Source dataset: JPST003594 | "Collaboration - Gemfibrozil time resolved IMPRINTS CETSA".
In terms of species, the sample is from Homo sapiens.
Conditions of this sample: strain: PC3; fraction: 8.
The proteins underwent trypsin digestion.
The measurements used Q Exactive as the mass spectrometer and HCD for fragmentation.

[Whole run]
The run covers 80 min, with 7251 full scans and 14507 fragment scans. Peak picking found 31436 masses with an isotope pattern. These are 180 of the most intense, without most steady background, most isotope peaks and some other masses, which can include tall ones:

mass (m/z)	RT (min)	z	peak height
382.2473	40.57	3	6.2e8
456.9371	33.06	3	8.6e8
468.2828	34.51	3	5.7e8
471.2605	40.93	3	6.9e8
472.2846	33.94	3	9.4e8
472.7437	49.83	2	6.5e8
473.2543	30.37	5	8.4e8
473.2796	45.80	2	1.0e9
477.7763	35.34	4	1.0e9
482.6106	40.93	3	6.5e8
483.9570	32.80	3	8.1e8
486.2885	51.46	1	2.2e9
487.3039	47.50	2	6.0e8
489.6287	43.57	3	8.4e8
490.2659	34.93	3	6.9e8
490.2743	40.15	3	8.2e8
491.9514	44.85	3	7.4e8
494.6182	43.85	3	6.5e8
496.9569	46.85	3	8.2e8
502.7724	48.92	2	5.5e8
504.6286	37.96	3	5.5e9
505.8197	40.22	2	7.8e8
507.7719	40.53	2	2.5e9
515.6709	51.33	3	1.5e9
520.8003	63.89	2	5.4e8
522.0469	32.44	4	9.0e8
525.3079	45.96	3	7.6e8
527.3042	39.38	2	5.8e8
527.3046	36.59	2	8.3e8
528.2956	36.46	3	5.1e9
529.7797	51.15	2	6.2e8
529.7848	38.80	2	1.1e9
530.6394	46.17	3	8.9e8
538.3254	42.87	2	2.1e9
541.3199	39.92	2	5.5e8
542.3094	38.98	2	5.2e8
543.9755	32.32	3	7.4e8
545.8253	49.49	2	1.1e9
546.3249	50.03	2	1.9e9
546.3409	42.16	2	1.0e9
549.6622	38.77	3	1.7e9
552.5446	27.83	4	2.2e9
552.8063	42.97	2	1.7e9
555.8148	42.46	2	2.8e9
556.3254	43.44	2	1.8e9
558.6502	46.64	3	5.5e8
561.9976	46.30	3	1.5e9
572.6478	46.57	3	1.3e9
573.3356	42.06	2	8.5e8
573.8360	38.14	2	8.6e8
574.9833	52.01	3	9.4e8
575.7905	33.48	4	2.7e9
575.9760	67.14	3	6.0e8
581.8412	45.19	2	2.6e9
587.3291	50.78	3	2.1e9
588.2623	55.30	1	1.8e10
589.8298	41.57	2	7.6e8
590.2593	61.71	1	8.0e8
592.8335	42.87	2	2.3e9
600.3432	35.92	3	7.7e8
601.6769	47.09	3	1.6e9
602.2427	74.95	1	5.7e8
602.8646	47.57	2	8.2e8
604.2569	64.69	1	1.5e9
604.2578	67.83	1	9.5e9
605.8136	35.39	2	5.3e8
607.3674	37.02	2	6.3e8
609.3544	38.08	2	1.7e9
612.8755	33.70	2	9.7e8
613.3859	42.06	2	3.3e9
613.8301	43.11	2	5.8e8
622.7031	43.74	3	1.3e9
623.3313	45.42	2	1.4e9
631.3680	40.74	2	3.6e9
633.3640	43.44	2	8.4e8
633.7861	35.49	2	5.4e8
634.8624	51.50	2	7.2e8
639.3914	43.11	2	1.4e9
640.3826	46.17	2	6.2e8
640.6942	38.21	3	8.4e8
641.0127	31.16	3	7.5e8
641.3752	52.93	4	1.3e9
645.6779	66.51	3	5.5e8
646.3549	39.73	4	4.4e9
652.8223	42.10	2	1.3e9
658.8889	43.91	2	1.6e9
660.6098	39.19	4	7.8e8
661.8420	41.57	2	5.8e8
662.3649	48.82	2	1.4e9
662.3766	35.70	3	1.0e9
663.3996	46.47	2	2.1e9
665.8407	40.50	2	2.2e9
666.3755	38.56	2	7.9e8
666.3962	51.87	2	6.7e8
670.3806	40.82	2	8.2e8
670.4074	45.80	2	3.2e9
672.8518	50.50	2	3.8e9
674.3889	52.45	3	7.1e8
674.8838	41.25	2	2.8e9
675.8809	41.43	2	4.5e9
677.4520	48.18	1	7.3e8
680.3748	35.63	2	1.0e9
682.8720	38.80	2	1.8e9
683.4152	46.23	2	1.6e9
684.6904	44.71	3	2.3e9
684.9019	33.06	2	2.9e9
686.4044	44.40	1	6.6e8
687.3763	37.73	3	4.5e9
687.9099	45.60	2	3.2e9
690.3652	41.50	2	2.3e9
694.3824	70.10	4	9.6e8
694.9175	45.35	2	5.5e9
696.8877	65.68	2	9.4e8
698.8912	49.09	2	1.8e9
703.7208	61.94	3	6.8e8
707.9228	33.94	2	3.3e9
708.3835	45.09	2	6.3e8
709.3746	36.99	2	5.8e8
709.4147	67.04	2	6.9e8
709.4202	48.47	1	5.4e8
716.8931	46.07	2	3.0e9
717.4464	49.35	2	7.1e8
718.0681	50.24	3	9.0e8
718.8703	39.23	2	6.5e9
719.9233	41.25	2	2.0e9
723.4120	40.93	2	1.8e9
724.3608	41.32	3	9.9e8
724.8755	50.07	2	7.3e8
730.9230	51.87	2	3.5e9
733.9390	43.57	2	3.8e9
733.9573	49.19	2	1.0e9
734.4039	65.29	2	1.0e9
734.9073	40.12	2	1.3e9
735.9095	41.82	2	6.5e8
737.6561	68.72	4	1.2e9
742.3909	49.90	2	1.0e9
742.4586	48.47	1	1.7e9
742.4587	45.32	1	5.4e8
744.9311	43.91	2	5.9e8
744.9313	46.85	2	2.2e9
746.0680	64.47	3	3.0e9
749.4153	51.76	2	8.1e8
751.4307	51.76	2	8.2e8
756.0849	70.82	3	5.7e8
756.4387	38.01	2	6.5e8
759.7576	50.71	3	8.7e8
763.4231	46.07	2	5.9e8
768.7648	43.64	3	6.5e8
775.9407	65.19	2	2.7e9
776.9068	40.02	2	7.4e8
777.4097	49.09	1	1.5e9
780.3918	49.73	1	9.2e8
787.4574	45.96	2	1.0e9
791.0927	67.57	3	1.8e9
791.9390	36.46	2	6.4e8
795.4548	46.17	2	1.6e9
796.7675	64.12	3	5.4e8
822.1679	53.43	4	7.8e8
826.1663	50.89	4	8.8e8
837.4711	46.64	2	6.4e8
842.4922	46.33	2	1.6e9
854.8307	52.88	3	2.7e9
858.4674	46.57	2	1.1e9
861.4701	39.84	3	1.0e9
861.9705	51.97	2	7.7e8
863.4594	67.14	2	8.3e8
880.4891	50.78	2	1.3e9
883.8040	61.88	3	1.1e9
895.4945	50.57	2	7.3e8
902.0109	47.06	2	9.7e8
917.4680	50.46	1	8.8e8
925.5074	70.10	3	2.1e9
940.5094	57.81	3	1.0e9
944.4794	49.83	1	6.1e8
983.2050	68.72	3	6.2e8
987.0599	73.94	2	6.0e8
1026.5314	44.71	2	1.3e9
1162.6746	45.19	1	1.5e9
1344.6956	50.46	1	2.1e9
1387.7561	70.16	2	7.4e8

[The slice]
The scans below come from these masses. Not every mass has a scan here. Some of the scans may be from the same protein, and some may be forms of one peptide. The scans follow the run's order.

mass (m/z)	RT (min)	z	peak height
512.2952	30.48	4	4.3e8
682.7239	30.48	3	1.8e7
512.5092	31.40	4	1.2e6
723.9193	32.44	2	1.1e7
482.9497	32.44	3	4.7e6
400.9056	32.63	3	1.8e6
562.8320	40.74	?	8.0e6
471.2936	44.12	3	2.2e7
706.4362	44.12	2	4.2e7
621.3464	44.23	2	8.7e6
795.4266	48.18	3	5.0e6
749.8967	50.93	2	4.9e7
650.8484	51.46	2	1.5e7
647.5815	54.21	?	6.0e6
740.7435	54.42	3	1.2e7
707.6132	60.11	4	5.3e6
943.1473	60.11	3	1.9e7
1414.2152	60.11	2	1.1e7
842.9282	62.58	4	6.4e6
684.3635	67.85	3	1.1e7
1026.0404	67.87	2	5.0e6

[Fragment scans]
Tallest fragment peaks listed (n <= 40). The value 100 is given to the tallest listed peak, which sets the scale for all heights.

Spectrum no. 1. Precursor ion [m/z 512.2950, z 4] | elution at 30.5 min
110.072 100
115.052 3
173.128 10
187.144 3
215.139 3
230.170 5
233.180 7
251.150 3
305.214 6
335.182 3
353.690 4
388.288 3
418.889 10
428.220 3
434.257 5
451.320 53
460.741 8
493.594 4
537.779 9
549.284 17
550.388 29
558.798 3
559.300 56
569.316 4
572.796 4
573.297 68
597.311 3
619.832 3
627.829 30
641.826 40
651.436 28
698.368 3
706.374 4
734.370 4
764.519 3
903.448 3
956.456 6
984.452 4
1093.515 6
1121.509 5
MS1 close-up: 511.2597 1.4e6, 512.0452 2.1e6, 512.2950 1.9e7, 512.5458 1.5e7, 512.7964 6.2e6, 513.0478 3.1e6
Peptide candidates:
  [TMTpro]-EDSQRPGAHLTVK[TMTpro] - 99%
Ions assigned: 110.072 -> H immonium, 187.144 -> internal LT-CO, 215.139 -> internal LT, 251.150 -> internal HL, 305.214 -> tag ion, 428.220 -> b9+++, 434.257 -> b1, 451.320 -> y1, 460.741 -> b5++, 537.779 -> b7++, 549.284 -> b2, 550.388 -> y2, 573.297 -> b8++, 641.826 -> b9++, 651.436 -> y3, 698.368 -> b10++, 764.519 -> y4, 903.448 -> b5-NH3

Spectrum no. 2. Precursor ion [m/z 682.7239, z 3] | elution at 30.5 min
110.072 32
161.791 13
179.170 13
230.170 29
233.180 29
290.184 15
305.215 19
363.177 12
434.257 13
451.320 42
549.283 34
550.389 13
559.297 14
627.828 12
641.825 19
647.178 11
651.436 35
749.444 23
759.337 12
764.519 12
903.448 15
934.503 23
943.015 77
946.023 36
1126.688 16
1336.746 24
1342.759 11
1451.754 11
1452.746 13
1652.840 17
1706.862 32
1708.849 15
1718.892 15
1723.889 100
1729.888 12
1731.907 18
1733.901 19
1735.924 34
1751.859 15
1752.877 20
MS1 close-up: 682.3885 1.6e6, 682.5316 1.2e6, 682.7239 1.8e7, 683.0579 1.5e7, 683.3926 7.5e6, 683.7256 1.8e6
Same neutral mass as scan 1, in a different charge state and at about the same time. Shared peaks include scan 1's b1, b2, b9++, y1, y2, y3 and y4.
Peptide candidates:
  [TMTpro]-EDSQRPGAHLTVK[TMTpro] - 99%
Ions assigned: 110.072 -> H immonium, 305.215 -> tag ion, 363.177 -> internal PGAH, 434.257 -> b1, 451.320 -> y1, 549.283 -> b2, 550.389 -> y2, 641.825 -> b9++, 651.436 -> y3, 749.444 -> y11++, 764.519 -> y4, 903.448 -> b5-NH3, 1126.688 -> y8

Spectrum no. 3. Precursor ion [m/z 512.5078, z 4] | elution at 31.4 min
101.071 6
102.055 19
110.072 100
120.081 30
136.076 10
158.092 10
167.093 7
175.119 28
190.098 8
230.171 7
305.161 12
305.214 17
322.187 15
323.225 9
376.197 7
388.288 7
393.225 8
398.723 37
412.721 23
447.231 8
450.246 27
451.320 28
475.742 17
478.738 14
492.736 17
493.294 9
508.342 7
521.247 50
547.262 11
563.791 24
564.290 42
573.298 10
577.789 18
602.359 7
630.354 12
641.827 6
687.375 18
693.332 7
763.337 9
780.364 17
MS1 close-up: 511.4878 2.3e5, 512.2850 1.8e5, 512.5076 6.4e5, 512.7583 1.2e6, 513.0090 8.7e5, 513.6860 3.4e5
Peptide candidates:
  [TMTpro]-TSHGHC[Carbamidomethyl]GLLSENGAFR - 99%
Ions assigned: 102.055 -> E immonium, 110.072 -> H immonium, 120.081 -> F immonium, 158.092 -> y1-NH3, 175.119 -> y1, 305.161 -> y2-NH3, 305.214 -> tag ion, 322.187 -> y2, 376.197 -> y3-NH3, 393.225 -> y3, 412.721 -> b5++, 447.231 -> y8++, 450.246 -> y4, 492.736 -> b6++, 493.294 -> b2, 521.247 -> b7++, 547.262 -> y5-NH3, 564.290 -> y5, 577.789 -> b8++, 602.359 -> a3, 630.354 -> b3, 687.375 -> b4, 693.332 -> y6, 763.337 -> y7-NH3, 780.364 -> y7

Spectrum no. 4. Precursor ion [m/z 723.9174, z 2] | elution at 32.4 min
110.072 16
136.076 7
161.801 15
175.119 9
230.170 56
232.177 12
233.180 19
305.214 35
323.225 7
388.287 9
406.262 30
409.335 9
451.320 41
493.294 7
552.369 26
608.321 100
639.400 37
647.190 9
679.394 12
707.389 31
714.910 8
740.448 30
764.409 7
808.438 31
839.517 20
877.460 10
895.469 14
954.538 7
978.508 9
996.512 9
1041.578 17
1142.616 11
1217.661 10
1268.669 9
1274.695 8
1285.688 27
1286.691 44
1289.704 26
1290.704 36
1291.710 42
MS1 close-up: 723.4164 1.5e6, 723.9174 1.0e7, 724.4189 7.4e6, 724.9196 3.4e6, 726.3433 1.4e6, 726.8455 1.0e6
Peptide candidates:
  [TMTpro]-TSDVTSTK[TMTpro] - 99%
Ions assigned: 305.214 -> tag ion, 406.262 -> b1, 451.320 -> y1, 493.294 -> b2, 552.369 -> y2, 608.321 -> b3, 639.400 -> y3, 679.394 -> a4, 707.389 -> b4, 714.910 -> precursor-H2O++, 740.448 -> y4, 808.438 -> b5, 839.517 -> y5, 877.460 -> b6-H2O, 895.469 -> b6, 954.538 -> y6, 978.508 -> b7-H2O, 996.512 -> b7, 1041.578 -> y7

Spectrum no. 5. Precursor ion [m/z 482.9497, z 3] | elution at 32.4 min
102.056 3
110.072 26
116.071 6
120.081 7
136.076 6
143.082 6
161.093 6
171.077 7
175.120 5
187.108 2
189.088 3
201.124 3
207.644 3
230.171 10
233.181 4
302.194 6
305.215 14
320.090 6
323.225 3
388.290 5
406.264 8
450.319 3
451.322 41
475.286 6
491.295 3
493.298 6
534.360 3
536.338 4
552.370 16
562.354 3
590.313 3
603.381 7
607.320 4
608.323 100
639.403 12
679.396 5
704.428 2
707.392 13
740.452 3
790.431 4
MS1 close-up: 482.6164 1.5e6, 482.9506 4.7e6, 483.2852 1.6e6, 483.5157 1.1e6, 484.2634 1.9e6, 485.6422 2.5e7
Same neutral mass as scan 4, in a different charge state and at about the same time. The peaks in common include that scan's b1, b2, b3, b4, y1, y2, y3 and y4.
Peptide candidates:
  [TMTpro]-TSDVTSTK[TMTpro] - 99%
Ions assigned: 161.093 -> internal TS-CO, 171.077 -> internal TS-H2O, 189.088 -> internal TS, 201.124 -> internal VT, 305.215 -> tag ion, 406.264 -> b1, 451.322 -> y1, 475.286 -> b2-H2O, 493.298 -> b2, 534.360 -> y2-H2O, 552.370 -> y2, 590.313 -> b3-H2O, 608.323 -> b3, 639.403 -> y3, 679.396 -> a4, 707.392 -> b4, 740.452 -> y4, 790.431 -> b5-H2O

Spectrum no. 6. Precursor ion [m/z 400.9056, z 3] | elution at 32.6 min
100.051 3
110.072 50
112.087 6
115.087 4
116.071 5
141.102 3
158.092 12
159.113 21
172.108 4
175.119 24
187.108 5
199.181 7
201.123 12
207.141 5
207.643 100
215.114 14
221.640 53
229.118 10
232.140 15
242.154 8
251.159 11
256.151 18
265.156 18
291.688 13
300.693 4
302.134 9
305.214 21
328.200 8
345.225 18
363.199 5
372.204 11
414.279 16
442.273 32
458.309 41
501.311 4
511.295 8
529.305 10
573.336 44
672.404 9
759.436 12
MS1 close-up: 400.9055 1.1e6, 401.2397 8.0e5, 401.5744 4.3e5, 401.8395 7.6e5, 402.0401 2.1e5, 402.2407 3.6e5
Peptide candidates:
  [TMTpro]-HSVDLIGR - 99%
Ions assigned: 110.072 -> H immonium, 112.087 -> R-NH3 immonium, 158.092 -> y1-NH3, 159.113 -> internal SV-CO, 175.119 -> y1, 187.108 -> internal SV, 201.123 -> internal DL-CO, 215.114 -> y2-NH3, 221.640 -> b1++, 229.118 -> internal DL, 232.140 -> y2, 256.151 -> b2-H2O++, 265.156 -> b2++, 302.134 -> internal SVD, 305.214 -> tag ion, 328.200 -> y3-NH3, 345.225 -> y3, 363.199 -> b4-H2O++, 372.204 -> b4++, 414.279 -> a1, 442.273 -> b1, 458.309 -> y4, 501.311 -> a2, 511.295 -> b2-H2O, 529.305 -> b2, 573.336 -> y5, 672.404 -> y6, 759.436 -> y7

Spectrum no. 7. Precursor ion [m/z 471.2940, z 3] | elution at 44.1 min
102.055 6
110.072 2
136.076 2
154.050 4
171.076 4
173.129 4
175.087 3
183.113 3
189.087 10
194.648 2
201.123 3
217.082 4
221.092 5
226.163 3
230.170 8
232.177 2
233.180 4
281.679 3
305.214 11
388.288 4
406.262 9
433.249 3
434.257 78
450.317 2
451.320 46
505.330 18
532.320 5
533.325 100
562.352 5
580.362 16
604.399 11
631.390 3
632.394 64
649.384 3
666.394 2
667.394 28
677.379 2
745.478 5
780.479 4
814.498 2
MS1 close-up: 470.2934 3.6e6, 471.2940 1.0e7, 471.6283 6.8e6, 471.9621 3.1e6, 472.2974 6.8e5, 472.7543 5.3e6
Peptide candidates:
  [TMTpro]-EVVLSEK[TMTpro] - 90%
Ions assigned: 102.055 -> E immonium, 173.129 -> internal LS-CO, 183.113 -> internal LS-H2O, 189.087 -> internal SE-CO, 201.123 -> internal LS, 217.082 -> internal SE, 226.163 -> y1++, 281.679 -> y2-H2O++, 305.214 -> tag ion, 406.262 -> a1, 434.257 -> b1, 451.320 -> y1, 505.330 -> a2, 533.325 -> b2, 562.352 -> y2-H2O, 580.362 -> y2, 604.399 -> a3, 632.394 -> b3, 649.384 -> y3-H2O, 667.394 -> y3, 745.478 -> b4, 780.479 -> y4, 814.498 -> b5-H2O

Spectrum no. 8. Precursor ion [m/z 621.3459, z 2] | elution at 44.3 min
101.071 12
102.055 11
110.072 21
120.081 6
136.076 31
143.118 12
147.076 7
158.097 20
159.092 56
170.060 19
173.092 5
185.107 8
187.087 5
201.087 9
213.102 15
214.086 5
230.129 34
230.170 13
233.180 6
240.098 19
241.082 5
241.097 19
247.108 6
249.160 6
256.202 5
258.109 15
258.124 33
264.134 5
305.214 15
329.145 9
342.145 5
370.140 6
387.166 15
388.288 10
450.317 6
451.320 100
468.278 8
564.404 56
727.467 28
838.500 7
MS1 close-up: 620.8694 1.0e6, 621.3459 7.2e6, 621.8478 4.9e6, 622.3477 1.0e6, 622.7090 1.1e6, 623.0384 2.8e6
Peptide candidates:
  WAEQYLK[TMTpro] - 98%
Ions assigned: 101.071 -> Q immonium, 102.055 -> E immonium, 136.076 -> Y immonium, 159.092 -> W immonium, 173.092 -> internal AE-CO, 201.087 -> internal AE, 230.129 -> a2, 240.098 -> internal EQ-H2O, 258.109 -> internal EQ, 258.124 -> b2, 305.214 -> tag ion, 329.145 -> internal AEQ, 387.166 -> b3, 451.320 -> y1, 564.404 -> y2, 727.467 -> y3, 838.500 -> y4-NH3

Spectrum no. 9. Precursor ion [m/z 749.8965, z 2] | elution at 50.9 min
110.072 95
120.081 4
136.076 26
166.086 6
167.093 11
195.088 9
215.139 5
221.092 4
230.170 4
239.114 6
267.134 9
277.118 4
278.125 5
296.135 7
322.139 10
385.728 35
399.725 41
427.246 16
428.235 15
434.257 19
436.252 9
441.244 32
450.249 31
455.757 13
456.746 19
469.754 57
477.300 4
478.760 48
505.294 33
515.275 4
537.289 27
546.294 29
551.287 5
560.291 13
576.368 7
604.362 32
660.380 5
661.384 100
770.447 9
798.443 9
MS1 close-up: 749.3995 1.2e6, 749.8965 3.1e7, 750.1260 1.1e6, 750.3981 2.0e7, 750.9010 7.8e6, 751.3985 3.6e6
Peptide candidates:
  [TMTpro]-EAVGHTGYLTF - 99%
Ions assigned: 110.072 -> H immonium, 120.081 -> F immonium, 136.076 -> Y immonium, 166.086 -> y1, 167.093 -> internal GH-CO, 195.088 -> internal GH, 215.139 -> internal LT, 221.092 -> internal GY, 239.114 -> internal HT, 267.134 -> y2, 278.125 -> internal GHT-H2O, 296.135 -> internal GHT, 322.139 -> internal TGY, 399.725 -> b5++, 434.257 -> b1, 441.244 -> b6-H2O++, 450.249 -> b6++, 469.754 -> b7-H2O++, 477.300 -> a2, 478.760 -> b7++, 505.294 -> b2, 551.287 -> b8-H2O++, 560.291 -> b8++, 576.368 -> a3, 604.362 -> b3, 661.384 -> b4, 770.447 -> a5, 798.443 -> b5

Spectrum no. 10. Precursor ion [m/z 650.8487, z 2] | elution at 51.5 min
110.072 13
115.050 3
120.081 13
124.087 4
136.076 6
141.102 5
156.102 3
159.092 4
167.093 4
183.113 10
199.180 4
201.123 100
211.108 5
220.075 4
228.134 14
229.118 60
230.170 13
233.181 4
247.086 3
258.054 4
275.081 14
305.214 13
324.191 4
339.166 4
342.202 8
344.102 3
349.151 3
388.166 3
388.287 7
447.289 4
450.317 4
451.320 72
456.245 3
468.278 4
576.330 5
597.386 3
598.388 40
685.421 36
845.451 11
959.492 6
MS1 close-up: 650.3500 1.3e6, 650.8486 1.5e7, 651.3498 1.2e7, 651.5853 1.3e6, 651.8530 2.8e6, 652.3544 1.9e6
Peptide candidates:
  DLLNC[Carbamidomethyl]SFK[TMTpro] - 99%
Ions assigned: 120.081 -> F immonium, 201.123 -> a2, 211.108 -> b2-H2O, 228.134 -> internal LN, 229.118 -> b2, 247.086 -> internal NC[Carbamidomethyl]-CO, 275.081 -> internal NC[Carbamidomethyl], 305.214 -> tag ion, 324.191 -> b3-H2O, 342.202 -> b3, 388.166 -> internal LNC[Carbamidomethyl], 451.320 -> y1, 456.245 -> b4, 598.388 -> y2, 685.421 -> y3, 845.451 -> y4, 959.492 -> y5

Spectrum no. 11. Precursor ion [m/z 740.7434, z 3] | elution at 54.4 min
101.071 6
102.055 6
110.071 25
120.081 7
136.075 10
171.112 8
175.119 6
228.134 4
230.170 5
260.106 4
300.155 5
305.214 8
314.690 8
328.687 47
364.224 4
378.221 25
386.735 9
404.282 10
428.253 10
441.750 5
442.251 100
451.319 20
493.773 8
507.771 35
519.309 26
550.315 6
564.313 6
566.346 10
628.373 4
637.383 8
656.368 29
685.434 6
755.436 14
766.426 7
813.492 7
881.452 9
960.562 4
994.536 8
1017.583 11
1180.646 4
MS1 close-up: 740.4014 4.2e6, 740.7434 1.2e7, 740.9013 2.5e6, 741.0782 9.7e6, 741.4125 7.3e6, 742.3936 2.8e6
Peptide candidates:
  [TMTpro]-VDHVQMIVLDEADK[TMTpro] - 99%
Ions assigned: 101.071 -> Q immonium, 102.055 -> E immonium, 110.071 -> H immonium, 228.134 -> internal VQ, 260.106 -> internal QM, 305.214 -> tag ion, 328.687 -> b3++, 378.221 -> b4++, 404.282 -> b1, 442.251 -> b5++, 451.319 -> y1, 507.771 -> b6++, 519.309 -> b2, 564.313 -> b7++, 566.346 -> y2, 628.373 -> a3, 637.383 -> y3, 656.368 -> b3, 755.436 -> b4, 766.426 -> y4, 881.452 -> y5, 994.536 -> y6

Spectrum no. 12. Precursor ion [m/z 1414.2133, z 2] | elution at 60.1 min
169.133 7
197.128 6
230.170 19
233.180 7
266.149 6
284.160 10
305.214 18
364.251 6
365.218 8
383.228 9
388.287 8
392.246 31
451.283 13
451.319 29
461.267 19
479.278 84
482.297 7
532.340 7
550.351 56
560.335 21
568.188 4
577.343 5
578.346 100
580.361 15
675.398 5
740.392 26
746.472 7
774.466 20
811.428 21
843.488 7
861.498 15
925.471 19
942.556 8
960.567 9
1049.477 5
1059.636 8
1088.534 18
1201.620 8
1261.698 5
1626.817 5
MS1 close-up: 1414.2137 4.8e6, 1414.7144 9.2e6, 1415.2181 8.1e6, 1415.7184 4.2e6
Peptide candidates:
  [TMTpro]-SSVPVSVVSDSYDIYNAC[Carbamidomethyl]EK[TMTpro] - 99%
Ions assigned: 169.133 -> internal VP-CO, 197.128 -> internal VP, 266.149 -> internal SVP-H2O, 284.160 -> internal SVP, 305.214 -> tag ion, 364.251 -> a1, 383.228 -> internal SVPV, 392.246 -> b1, 451.283 -> a2, 451.319 -> y1, 461.267 -> b2-H2O, 479.278 -> b2, 482.297 -> internal PVSVV, 550.351 -> a3, 560.335 -> b3-H2O, 578.346 -> b3, 580.361 -> y2, 675.398 -> b4, 740.392 -> y3, 746.472 -> a5, 774.466 -> b5, 811.428 -> y4, 843.488 -> b6-H2O, 861.498 -> b6, 925.471 -> y5, 942.556 -> b7-H2O, 960.567 -> b7, 1059.636 -> b8, 1088.534 -> y6, 1201.620 -> y7, 1261.698 -> b10, 1626.817 -> b13

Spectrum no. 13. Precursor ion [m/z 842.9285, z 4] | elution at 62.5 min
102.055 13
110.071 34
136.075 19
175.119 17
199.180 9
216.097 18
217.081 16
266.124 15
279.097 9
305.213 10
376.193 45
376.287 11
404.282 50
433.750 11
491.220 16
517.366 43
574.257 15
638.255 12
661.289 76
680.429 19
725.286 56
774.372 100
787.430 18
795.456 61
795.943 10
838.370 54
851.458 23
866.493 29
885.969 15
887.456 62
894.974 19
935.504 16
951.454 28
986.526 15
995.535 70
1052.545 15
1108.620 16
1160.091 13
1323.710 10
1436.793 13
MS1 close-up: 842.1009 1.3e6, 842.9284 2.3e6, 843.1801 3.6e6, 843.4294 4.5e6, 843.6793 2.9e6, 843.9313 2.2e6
Peptide candidates:
  [TMTpro]-VLYDAEISQIHQSVTDTNVILSM[Oxidation]DNSR - 99%
Ions assigned: 102.055 -> E immonium, 110.071 -> H immonium, 136.075 -> Y immonium, 175.119 -> y1, 216.097 -> internal SQ, 217.081 -> internal TD, 266.124 -> internal HQ, 279.097 -> internal YD, 305.213 -> tag ion, 376.193 -> y3, 376.287 -> a1, 404.282 -> b1, 491.220 -> y4, 517.366 -> b2, 574.257 -> y5-CH4SO, 638.255 -> y5, 661.289 -> y6-CH4SO, 680.429 -> b3, 725.286 -> y6, 774.372 -> y7-CH4SO, 787.430 -> b11++, 795.456 -> b4, 838.370 -> y7, 851.458 -> b12++, 866.493 -> b5, 885.969 -> b13-H2O++, 887.456 -> y8-CH4SO, 894.974 -> b13++, 935.504 -> b14-H2O++, 951.454 -> y8, 986.526 -> b15-NH3++, 995.535 -> b6, 1052.545 -> b16++, 1108.620 -> b7, 1160.091 -> b18++, 1323.710 -> b9, 1436.793 -> b10

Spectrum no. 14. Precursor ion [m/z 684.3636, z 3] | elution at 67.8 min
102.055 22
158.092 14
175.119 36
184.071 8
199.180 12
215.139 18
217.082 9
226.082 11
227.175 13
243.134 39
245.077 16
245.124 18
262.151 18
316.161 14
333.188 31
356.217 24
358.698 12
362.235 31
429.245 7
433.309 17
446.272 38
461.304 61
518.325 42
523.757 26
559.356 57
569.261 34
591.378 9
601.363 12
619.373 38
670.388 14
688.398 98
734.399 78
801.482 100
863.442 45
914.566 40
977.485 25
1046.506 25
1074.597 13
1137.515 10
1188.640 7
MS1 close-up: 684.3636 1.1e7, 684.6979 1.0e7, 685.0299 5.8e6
Peptide candidates:
  [TMTpro]-GVGTDENC[Carbamidomethyl]LIEILASR - 99%
Ions assigned: 102.055 -> E immonium, 158.092 -> y1-NH3, 175.119 -> y1, 199.180 -> internal LI-CO, 215.139 -> internal IE-CO, 217.082 -> internal TD, 227.175 -> internal LI, 243.134 -> internal IE, 245.077 -> internal DE, 245.124 -> y2-NH3, 262.151 -> y2, 316.161 -> y3-NH3, 333.188 -> y3, 356.217 -> internal LIE, 362.235 -> b1, 429.245 -> y4-NH3, 433.309 -> a2, 446.272 -> y4, 461.304 -> b2, 518.325 -> b3, 559.356 -> y5, 591.378 -> a4, 601.363 -> b4-H2O, 619.373 -> b4, 670.388 -> y6-H2O, 688.398 -> y6, 734.399 -> b5, 801.482 -> y7, 863.442 -> b6, 914.566 -> y8, 977.485 -> b7, 1074.597 -> y9, 1137.515 -> b8, 1188.640 -> y10

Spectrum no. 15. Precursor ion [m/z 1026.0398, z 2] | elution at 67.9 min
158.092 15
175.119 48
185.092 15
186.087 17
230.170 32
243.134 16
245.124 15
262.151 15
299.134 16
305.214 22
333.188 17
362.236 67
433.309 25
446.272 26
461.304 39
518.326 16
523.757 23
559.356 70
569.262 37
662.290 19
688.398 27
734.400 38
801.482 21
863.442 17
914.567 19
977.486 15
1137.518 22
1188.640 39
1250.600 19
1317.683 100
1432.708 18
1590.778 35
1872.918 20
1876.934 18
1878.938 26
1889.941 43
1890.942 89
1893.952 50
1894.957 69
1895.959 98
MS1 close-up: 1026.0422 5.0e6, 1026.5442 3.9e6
Same neutral mass as scan 14, in a different charge state and at about the same time. Recurring here: that scan's y2, y3, y4, y5, y6, y7, y8 and y10.
Peptide candidates:
  [TMTpro]-GVGTDENC[Carbamidomethyl]LIEILASR - 99%
Ions assigned: 158.092 -> y1-NH3, 175.119 -> y1, 243.134 -> internal IE, 245.124 -> y2-NH3, 262.151 -> y2, 305.214 -> tag ion, 333.188 -> y3, 362.236 -> b1, 433.309 -> a2, 446.272 -> y4, 461.304 -> b2, 518.326 -> b3, 559.356 -> y5, 688.398 -> y6, 734.400 -> b5, 801.482 -> y7, 863.442 -> b6, 914.567 -> y8, 977.486 -> b7, 1137.518 -> b8, 1188.640 -> y10, 1250.600 -> b9, 1317.683 -> y11, 1432.708 -> y12, 1590.778 -> y14

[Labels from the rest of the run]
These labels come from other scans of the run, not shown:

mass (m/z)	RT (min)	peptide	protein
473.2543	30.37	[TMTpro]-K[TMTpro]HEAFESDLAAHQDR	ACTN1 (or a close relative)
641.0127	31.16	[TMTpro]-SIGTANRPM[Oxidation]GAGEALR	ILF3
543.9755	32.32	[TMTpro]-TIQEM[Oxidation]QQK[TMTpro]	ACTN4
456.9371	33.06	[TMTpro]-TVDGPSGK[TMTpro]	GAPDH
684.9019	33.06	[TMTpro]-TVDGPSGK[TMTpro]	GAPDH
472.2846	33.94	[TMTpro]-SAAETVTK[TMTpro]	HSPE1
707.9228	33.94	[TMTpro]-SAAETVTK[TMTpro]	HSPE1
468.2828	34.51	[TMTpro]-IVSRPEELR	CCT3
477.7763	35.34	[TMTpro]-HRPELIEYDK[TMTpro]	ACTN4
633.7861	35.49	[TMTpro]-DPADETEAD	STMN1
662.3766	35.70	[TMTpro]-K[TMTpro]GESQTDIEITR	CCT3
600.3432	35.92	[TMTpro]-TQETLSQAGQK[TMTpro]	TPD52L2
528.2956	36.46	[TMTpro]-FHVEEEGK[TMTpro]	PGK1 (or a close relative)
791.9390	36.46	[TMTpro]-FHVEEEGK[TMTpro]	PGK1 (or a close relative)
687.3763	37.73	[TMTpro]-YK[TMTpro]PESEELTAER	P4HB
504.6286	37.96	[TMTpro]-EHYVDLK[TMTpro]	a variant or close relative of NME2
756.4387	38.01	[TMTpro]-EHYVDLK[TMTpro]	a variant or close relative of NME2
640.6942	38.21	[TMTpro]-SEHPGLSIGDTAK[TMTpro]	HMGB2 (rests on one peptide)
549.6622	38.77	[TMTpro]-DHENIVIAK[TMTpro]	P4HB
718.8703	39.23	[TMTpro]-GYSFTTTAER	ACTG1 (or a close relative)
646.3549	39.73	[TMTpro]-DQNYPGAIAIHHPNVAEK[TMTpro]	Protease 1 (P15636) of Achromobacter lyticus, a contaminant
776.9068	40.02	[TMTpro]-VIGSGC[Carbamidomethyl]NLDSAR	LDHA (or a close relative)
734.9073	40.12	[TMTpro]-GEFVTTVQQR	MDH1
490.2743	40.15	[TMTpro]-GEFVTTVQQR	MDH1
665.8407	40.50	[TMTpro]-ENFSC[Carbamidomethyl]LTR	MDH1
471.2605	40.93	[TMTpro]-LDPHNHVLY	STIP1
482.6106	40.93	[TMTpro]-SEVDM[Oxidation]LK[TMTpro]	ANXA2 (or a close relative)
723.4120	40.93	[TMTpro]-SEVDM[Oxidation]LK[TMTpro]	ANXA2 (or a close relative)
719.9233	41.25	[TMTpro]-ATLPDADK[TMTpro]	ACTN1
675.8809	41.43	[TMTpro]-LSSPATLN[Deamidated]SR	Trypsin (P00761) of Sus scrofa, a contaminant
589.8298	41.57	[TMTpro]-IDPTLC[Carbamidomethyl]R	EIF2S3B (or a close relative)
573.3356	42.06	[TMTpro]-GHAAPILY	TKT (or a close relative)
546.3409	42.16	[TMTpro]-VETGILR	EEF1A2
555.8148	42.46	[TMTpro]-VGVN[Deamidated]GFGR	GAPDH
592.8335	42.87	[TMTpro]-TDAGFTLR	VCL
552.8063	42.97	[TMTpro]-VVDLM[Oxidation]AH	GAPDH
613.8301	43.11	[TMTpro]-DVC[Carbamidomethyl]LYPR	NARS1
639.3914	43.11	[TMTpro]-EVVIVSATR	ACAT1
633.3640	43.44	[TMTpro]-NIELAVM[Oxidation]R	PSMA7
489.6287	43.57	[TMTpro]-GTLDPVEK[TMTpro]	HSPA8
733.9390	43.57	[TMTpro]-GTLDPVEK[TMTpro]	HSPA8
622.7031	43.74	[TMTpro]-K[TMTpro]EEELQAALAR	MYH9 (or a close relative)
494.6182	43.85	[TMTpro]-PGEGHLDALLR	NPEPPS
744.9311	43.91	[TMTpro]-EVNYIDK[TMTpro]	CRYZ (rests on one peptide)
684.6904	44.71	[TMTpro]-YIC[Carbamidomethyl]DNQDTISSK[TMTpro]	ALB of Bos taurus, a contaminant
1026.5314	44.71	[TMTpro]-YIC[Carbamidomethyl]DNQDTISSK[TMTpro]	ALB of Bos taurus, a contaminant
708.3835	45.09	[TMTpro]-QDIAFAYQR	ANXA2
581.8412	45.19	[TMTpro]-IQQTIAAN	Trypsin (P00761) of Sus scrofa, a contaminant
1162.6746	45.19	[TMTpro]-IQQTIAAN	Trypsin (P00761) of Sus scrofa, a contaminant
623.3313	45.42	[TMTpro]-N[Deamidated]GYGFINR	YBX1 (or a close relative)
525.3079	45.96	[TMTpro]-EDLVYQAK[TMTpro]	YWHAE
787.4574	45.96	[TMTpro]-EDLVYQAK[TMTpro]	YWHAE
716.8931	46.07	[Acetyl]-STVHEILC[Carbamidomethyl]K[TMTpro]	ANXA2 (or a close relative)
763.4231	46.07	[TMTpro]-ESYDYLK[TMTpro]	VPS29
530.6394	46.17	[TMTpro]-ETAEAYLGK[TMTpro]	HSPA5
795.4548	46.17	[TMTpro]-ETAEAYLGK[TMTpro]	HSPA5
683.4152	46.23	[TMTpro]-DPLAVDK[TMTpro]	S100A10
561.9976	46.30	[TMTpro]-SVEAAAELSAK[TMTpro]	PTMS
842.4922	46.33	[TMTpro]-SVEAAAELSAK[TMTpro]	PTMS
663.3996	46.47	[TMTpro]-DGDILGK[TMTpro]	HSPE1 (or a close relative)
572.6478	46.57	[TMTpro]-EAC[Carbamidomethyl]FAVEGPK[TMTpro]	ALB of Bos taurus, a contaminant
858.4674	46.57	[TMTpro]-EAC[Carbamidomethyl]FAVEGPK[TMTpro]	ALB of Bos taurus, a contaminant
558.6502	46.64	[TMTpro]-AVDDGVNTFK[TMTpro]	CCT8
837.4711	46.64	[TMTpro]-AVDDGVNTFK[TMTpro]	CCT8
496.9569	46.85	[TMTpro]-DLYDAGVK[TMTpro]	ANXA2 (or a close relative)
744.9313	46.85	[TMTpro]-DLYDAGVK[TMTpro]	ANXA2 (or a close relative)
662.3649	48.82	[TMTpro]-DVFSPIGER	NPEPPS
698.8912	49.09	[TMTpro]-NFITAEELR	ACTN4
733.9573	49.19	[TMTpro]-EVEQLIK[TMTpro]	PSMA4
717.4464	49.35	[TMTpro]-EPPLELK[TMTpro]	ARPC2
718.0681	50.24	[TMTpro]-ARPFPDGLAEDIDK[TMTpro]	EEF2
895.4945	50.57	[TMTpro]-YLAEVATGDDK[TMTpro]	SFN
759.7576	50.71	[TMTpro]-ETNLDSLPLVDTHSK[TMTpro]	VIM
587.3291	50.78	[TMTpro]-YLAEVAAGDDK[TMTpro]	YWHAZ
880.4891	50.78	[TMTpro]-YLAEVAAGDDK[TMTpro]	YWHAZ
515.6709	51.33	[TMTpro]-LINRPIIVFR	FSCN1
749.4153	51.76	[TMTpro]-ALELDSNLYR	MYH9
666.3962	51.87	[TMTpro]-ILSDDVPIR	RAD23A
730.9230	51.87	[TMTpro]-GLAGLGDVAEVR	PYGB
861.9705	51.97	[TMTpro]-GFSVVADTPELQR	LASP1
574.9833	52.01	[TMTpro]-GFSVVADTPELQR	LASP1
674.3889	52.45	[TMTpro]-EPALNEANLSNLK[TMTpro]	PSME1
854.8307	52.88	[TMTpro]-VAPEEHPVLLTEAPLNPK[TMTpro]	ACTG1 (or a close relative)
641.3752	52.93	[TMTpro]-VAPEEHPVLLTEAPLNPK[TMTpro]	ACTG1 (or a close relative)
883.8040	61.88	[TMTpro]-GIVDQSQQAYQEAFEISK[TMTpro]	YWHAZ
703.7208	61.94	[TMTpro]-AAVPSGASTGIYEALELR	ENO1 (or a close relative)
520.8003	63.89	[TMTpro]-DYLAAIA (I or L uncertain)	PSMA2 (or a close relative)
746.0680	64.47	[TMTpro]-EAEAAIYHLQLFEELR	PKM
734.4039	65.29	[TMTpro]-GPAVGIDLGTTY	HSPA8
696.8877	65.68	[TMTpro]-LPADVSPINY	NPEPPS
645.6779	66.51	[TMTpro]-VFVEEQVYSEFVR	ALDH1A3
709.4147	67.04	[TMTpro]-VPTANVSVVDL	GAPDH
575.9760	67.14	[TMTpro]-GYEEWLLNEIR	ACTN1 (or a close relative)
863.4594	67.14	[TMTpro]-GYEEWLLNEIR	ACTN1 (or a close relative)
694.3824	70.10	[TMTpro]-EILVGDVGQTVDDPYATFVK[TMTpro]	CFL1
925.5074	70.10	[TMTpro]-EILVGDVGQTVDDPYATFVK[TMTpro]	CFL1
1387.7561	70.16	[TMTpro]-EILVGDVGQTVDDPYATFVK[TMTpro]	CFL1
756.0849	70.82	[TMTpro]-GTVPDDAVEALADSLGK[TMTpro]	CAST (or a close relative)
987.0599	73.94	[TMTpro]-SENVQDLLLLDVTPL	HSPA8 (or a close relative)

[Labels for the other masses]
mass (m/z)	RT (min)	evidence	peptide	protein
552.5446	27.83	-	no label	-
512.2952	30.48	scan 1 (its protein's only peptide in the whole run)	[TMTpro]-EDSQRPGAHLTVK[TMTpro]	HNRNPA1 (or a close relative) (rests on one peptide)
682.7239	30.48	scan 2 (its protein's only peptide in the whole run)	[TMTpro]-EDSQRPGAHLTVK[TMTpro]	HNRNPA1 (or a close relative) (rests on one peptide)
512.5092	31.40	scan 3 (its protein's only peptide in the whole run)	[TMTpro]-TSHGHC[Carbamidomethyl]GLLSENGAFR	ALAD (rests on one peptide)
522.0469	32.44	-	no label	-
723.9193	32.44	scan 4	[TMTpro]-TSDVTSTK[TMTpro]	DDX6
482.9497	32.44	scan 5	[TMTpro]-TSDVTSTK[TMTpro]	DDX6
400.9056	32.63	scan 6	[TMTpro]-HSVDLIGR	TRMT61A
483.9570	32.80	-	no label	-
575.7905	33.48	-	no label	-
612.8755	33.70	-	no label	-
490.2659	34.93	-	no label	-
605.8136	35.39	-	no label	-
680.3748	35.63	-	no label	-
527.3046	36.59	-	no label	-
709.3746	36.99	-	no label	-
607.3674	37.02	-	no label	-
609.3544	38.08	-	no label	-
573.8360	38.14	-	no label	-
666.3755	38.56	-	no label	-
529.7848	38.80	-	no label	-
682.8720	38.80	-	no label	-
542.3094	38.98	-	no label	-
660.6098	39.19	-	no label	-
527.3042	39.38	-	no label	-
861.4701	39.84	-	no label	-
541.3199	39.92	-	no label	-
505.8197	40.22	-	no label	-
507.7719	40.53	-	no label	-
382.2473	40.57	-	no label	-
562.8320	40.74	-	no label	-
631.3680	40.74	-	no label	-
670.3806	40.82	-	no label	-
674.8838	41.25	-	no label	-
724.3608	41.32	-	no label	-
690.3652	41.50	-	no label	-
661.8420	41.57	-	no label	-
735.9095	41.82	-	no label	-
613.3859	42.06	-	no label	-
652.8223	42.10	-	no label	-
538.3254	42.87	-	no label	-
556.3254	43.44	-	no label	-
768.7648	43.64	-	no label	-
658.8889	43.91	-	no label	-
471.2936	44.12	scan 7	[TMTpro]-EVVLSEK[TMTpro]	-
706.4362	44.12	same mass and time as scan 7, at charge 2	[TMTpro]-EVVLSEK[TMTpro]	-
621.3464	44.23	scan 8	WAEQYLK[TMTpro]	ERP29
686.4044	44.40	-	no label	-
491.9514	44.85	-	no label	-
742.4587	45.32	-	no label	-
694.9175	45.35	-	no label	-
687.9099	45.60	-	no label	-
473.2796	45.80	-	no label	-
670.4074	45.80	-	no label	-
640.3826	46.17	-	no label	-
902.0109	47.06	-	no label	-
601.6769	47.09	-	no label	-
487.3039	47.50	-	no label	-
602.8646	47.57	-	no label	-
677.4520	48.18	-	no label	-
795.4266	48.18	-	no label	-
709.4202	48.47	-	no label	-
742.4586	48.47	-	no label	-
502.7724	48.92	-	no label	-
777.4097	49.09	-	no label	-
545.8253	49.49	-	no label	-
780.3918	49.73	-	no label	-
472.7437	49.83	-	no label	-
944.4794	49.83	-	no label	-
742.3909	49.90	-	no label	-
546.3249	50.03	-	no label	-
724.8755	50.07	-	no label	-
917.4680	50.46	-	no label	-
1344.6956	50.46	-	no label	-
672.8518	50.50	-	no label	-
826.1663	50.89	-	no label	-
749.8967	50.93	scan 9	[TMTpro]-EAVGHTGYLTF	TRMT61A
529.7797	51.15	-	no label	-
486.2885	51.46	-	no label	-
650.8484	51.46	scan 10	DLLNC[Carbamidomethyl]SFK[TMTpro]	NAMPT
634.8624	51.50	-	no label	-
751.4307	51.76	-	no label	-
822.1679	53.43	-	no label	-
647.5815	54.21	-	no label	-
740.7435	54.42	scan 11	[TMTpro]-VDHVQMIVLDEADK[TMTpro]	DDX6
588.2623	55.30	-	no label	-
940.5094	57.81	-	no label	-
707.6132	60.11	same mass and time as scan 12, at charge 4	[TMTpro]-SSVPVSVVSDSYDIYNAC[Carbamidomethyl]EK[TMTpro]	NAMPT
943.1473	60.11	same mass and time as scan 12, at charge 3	[TMTpro]-SSVPVSVVSDSYDIYNAC[Carbamidomethyl]EK[TMTpro]	NAMPT
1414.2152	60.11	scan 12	[TMTpro]-SSVPVSVVSDSYDIYNAC[Carbamidomethyl]EK[TMTpro]	NAMPT
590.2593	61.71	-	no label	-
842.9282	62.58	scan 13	[TMTpro]-VLYDAEISQIHQSVTDTNVILSM[Oxidation]DNSR	KRT2 (or a close relative), a contaminant
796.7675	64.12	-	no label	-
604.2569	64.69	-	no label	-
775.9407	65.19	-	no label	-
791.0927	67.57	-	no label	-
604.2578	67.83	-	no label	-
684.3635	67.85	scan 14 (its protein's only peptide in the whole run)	[TMTpro]-GVGTDENC[Carbamidomethyl]LIEILASR	ANXA10 (rests on one peptide)
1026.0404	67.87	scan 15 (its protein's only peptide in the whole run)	[TMTpro]-GVGTDENC[Carbamidomethyl]LIEILASR	ANXA10 (rests on one peptide)
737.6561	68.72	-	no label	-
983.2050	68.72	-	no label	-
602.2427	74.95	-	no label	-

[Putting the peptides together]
- Scans 4, 5 and 11: 2 peptides of Probable ATP-dependent RNA helicase DDX6 (DDX6, P26196). These scans cover residues 87-94 and 237-250 of its 483 residues.
- Scans 6 and 9: 2 peptides of tRNA (adenine(58)-N(1))-methyltransferase catalytic subunit TRMT61A (TRMT61A, Q96FX7). These scans cover residues 45-52 and 273-283 of its 289 residues.
- Scans 10 and 12: 2 peptides of Nicotinamide phosphoribosyltransferase (NAMPT, P43490). These scans cover residues 270-289 and 393-400 of its 491 residues.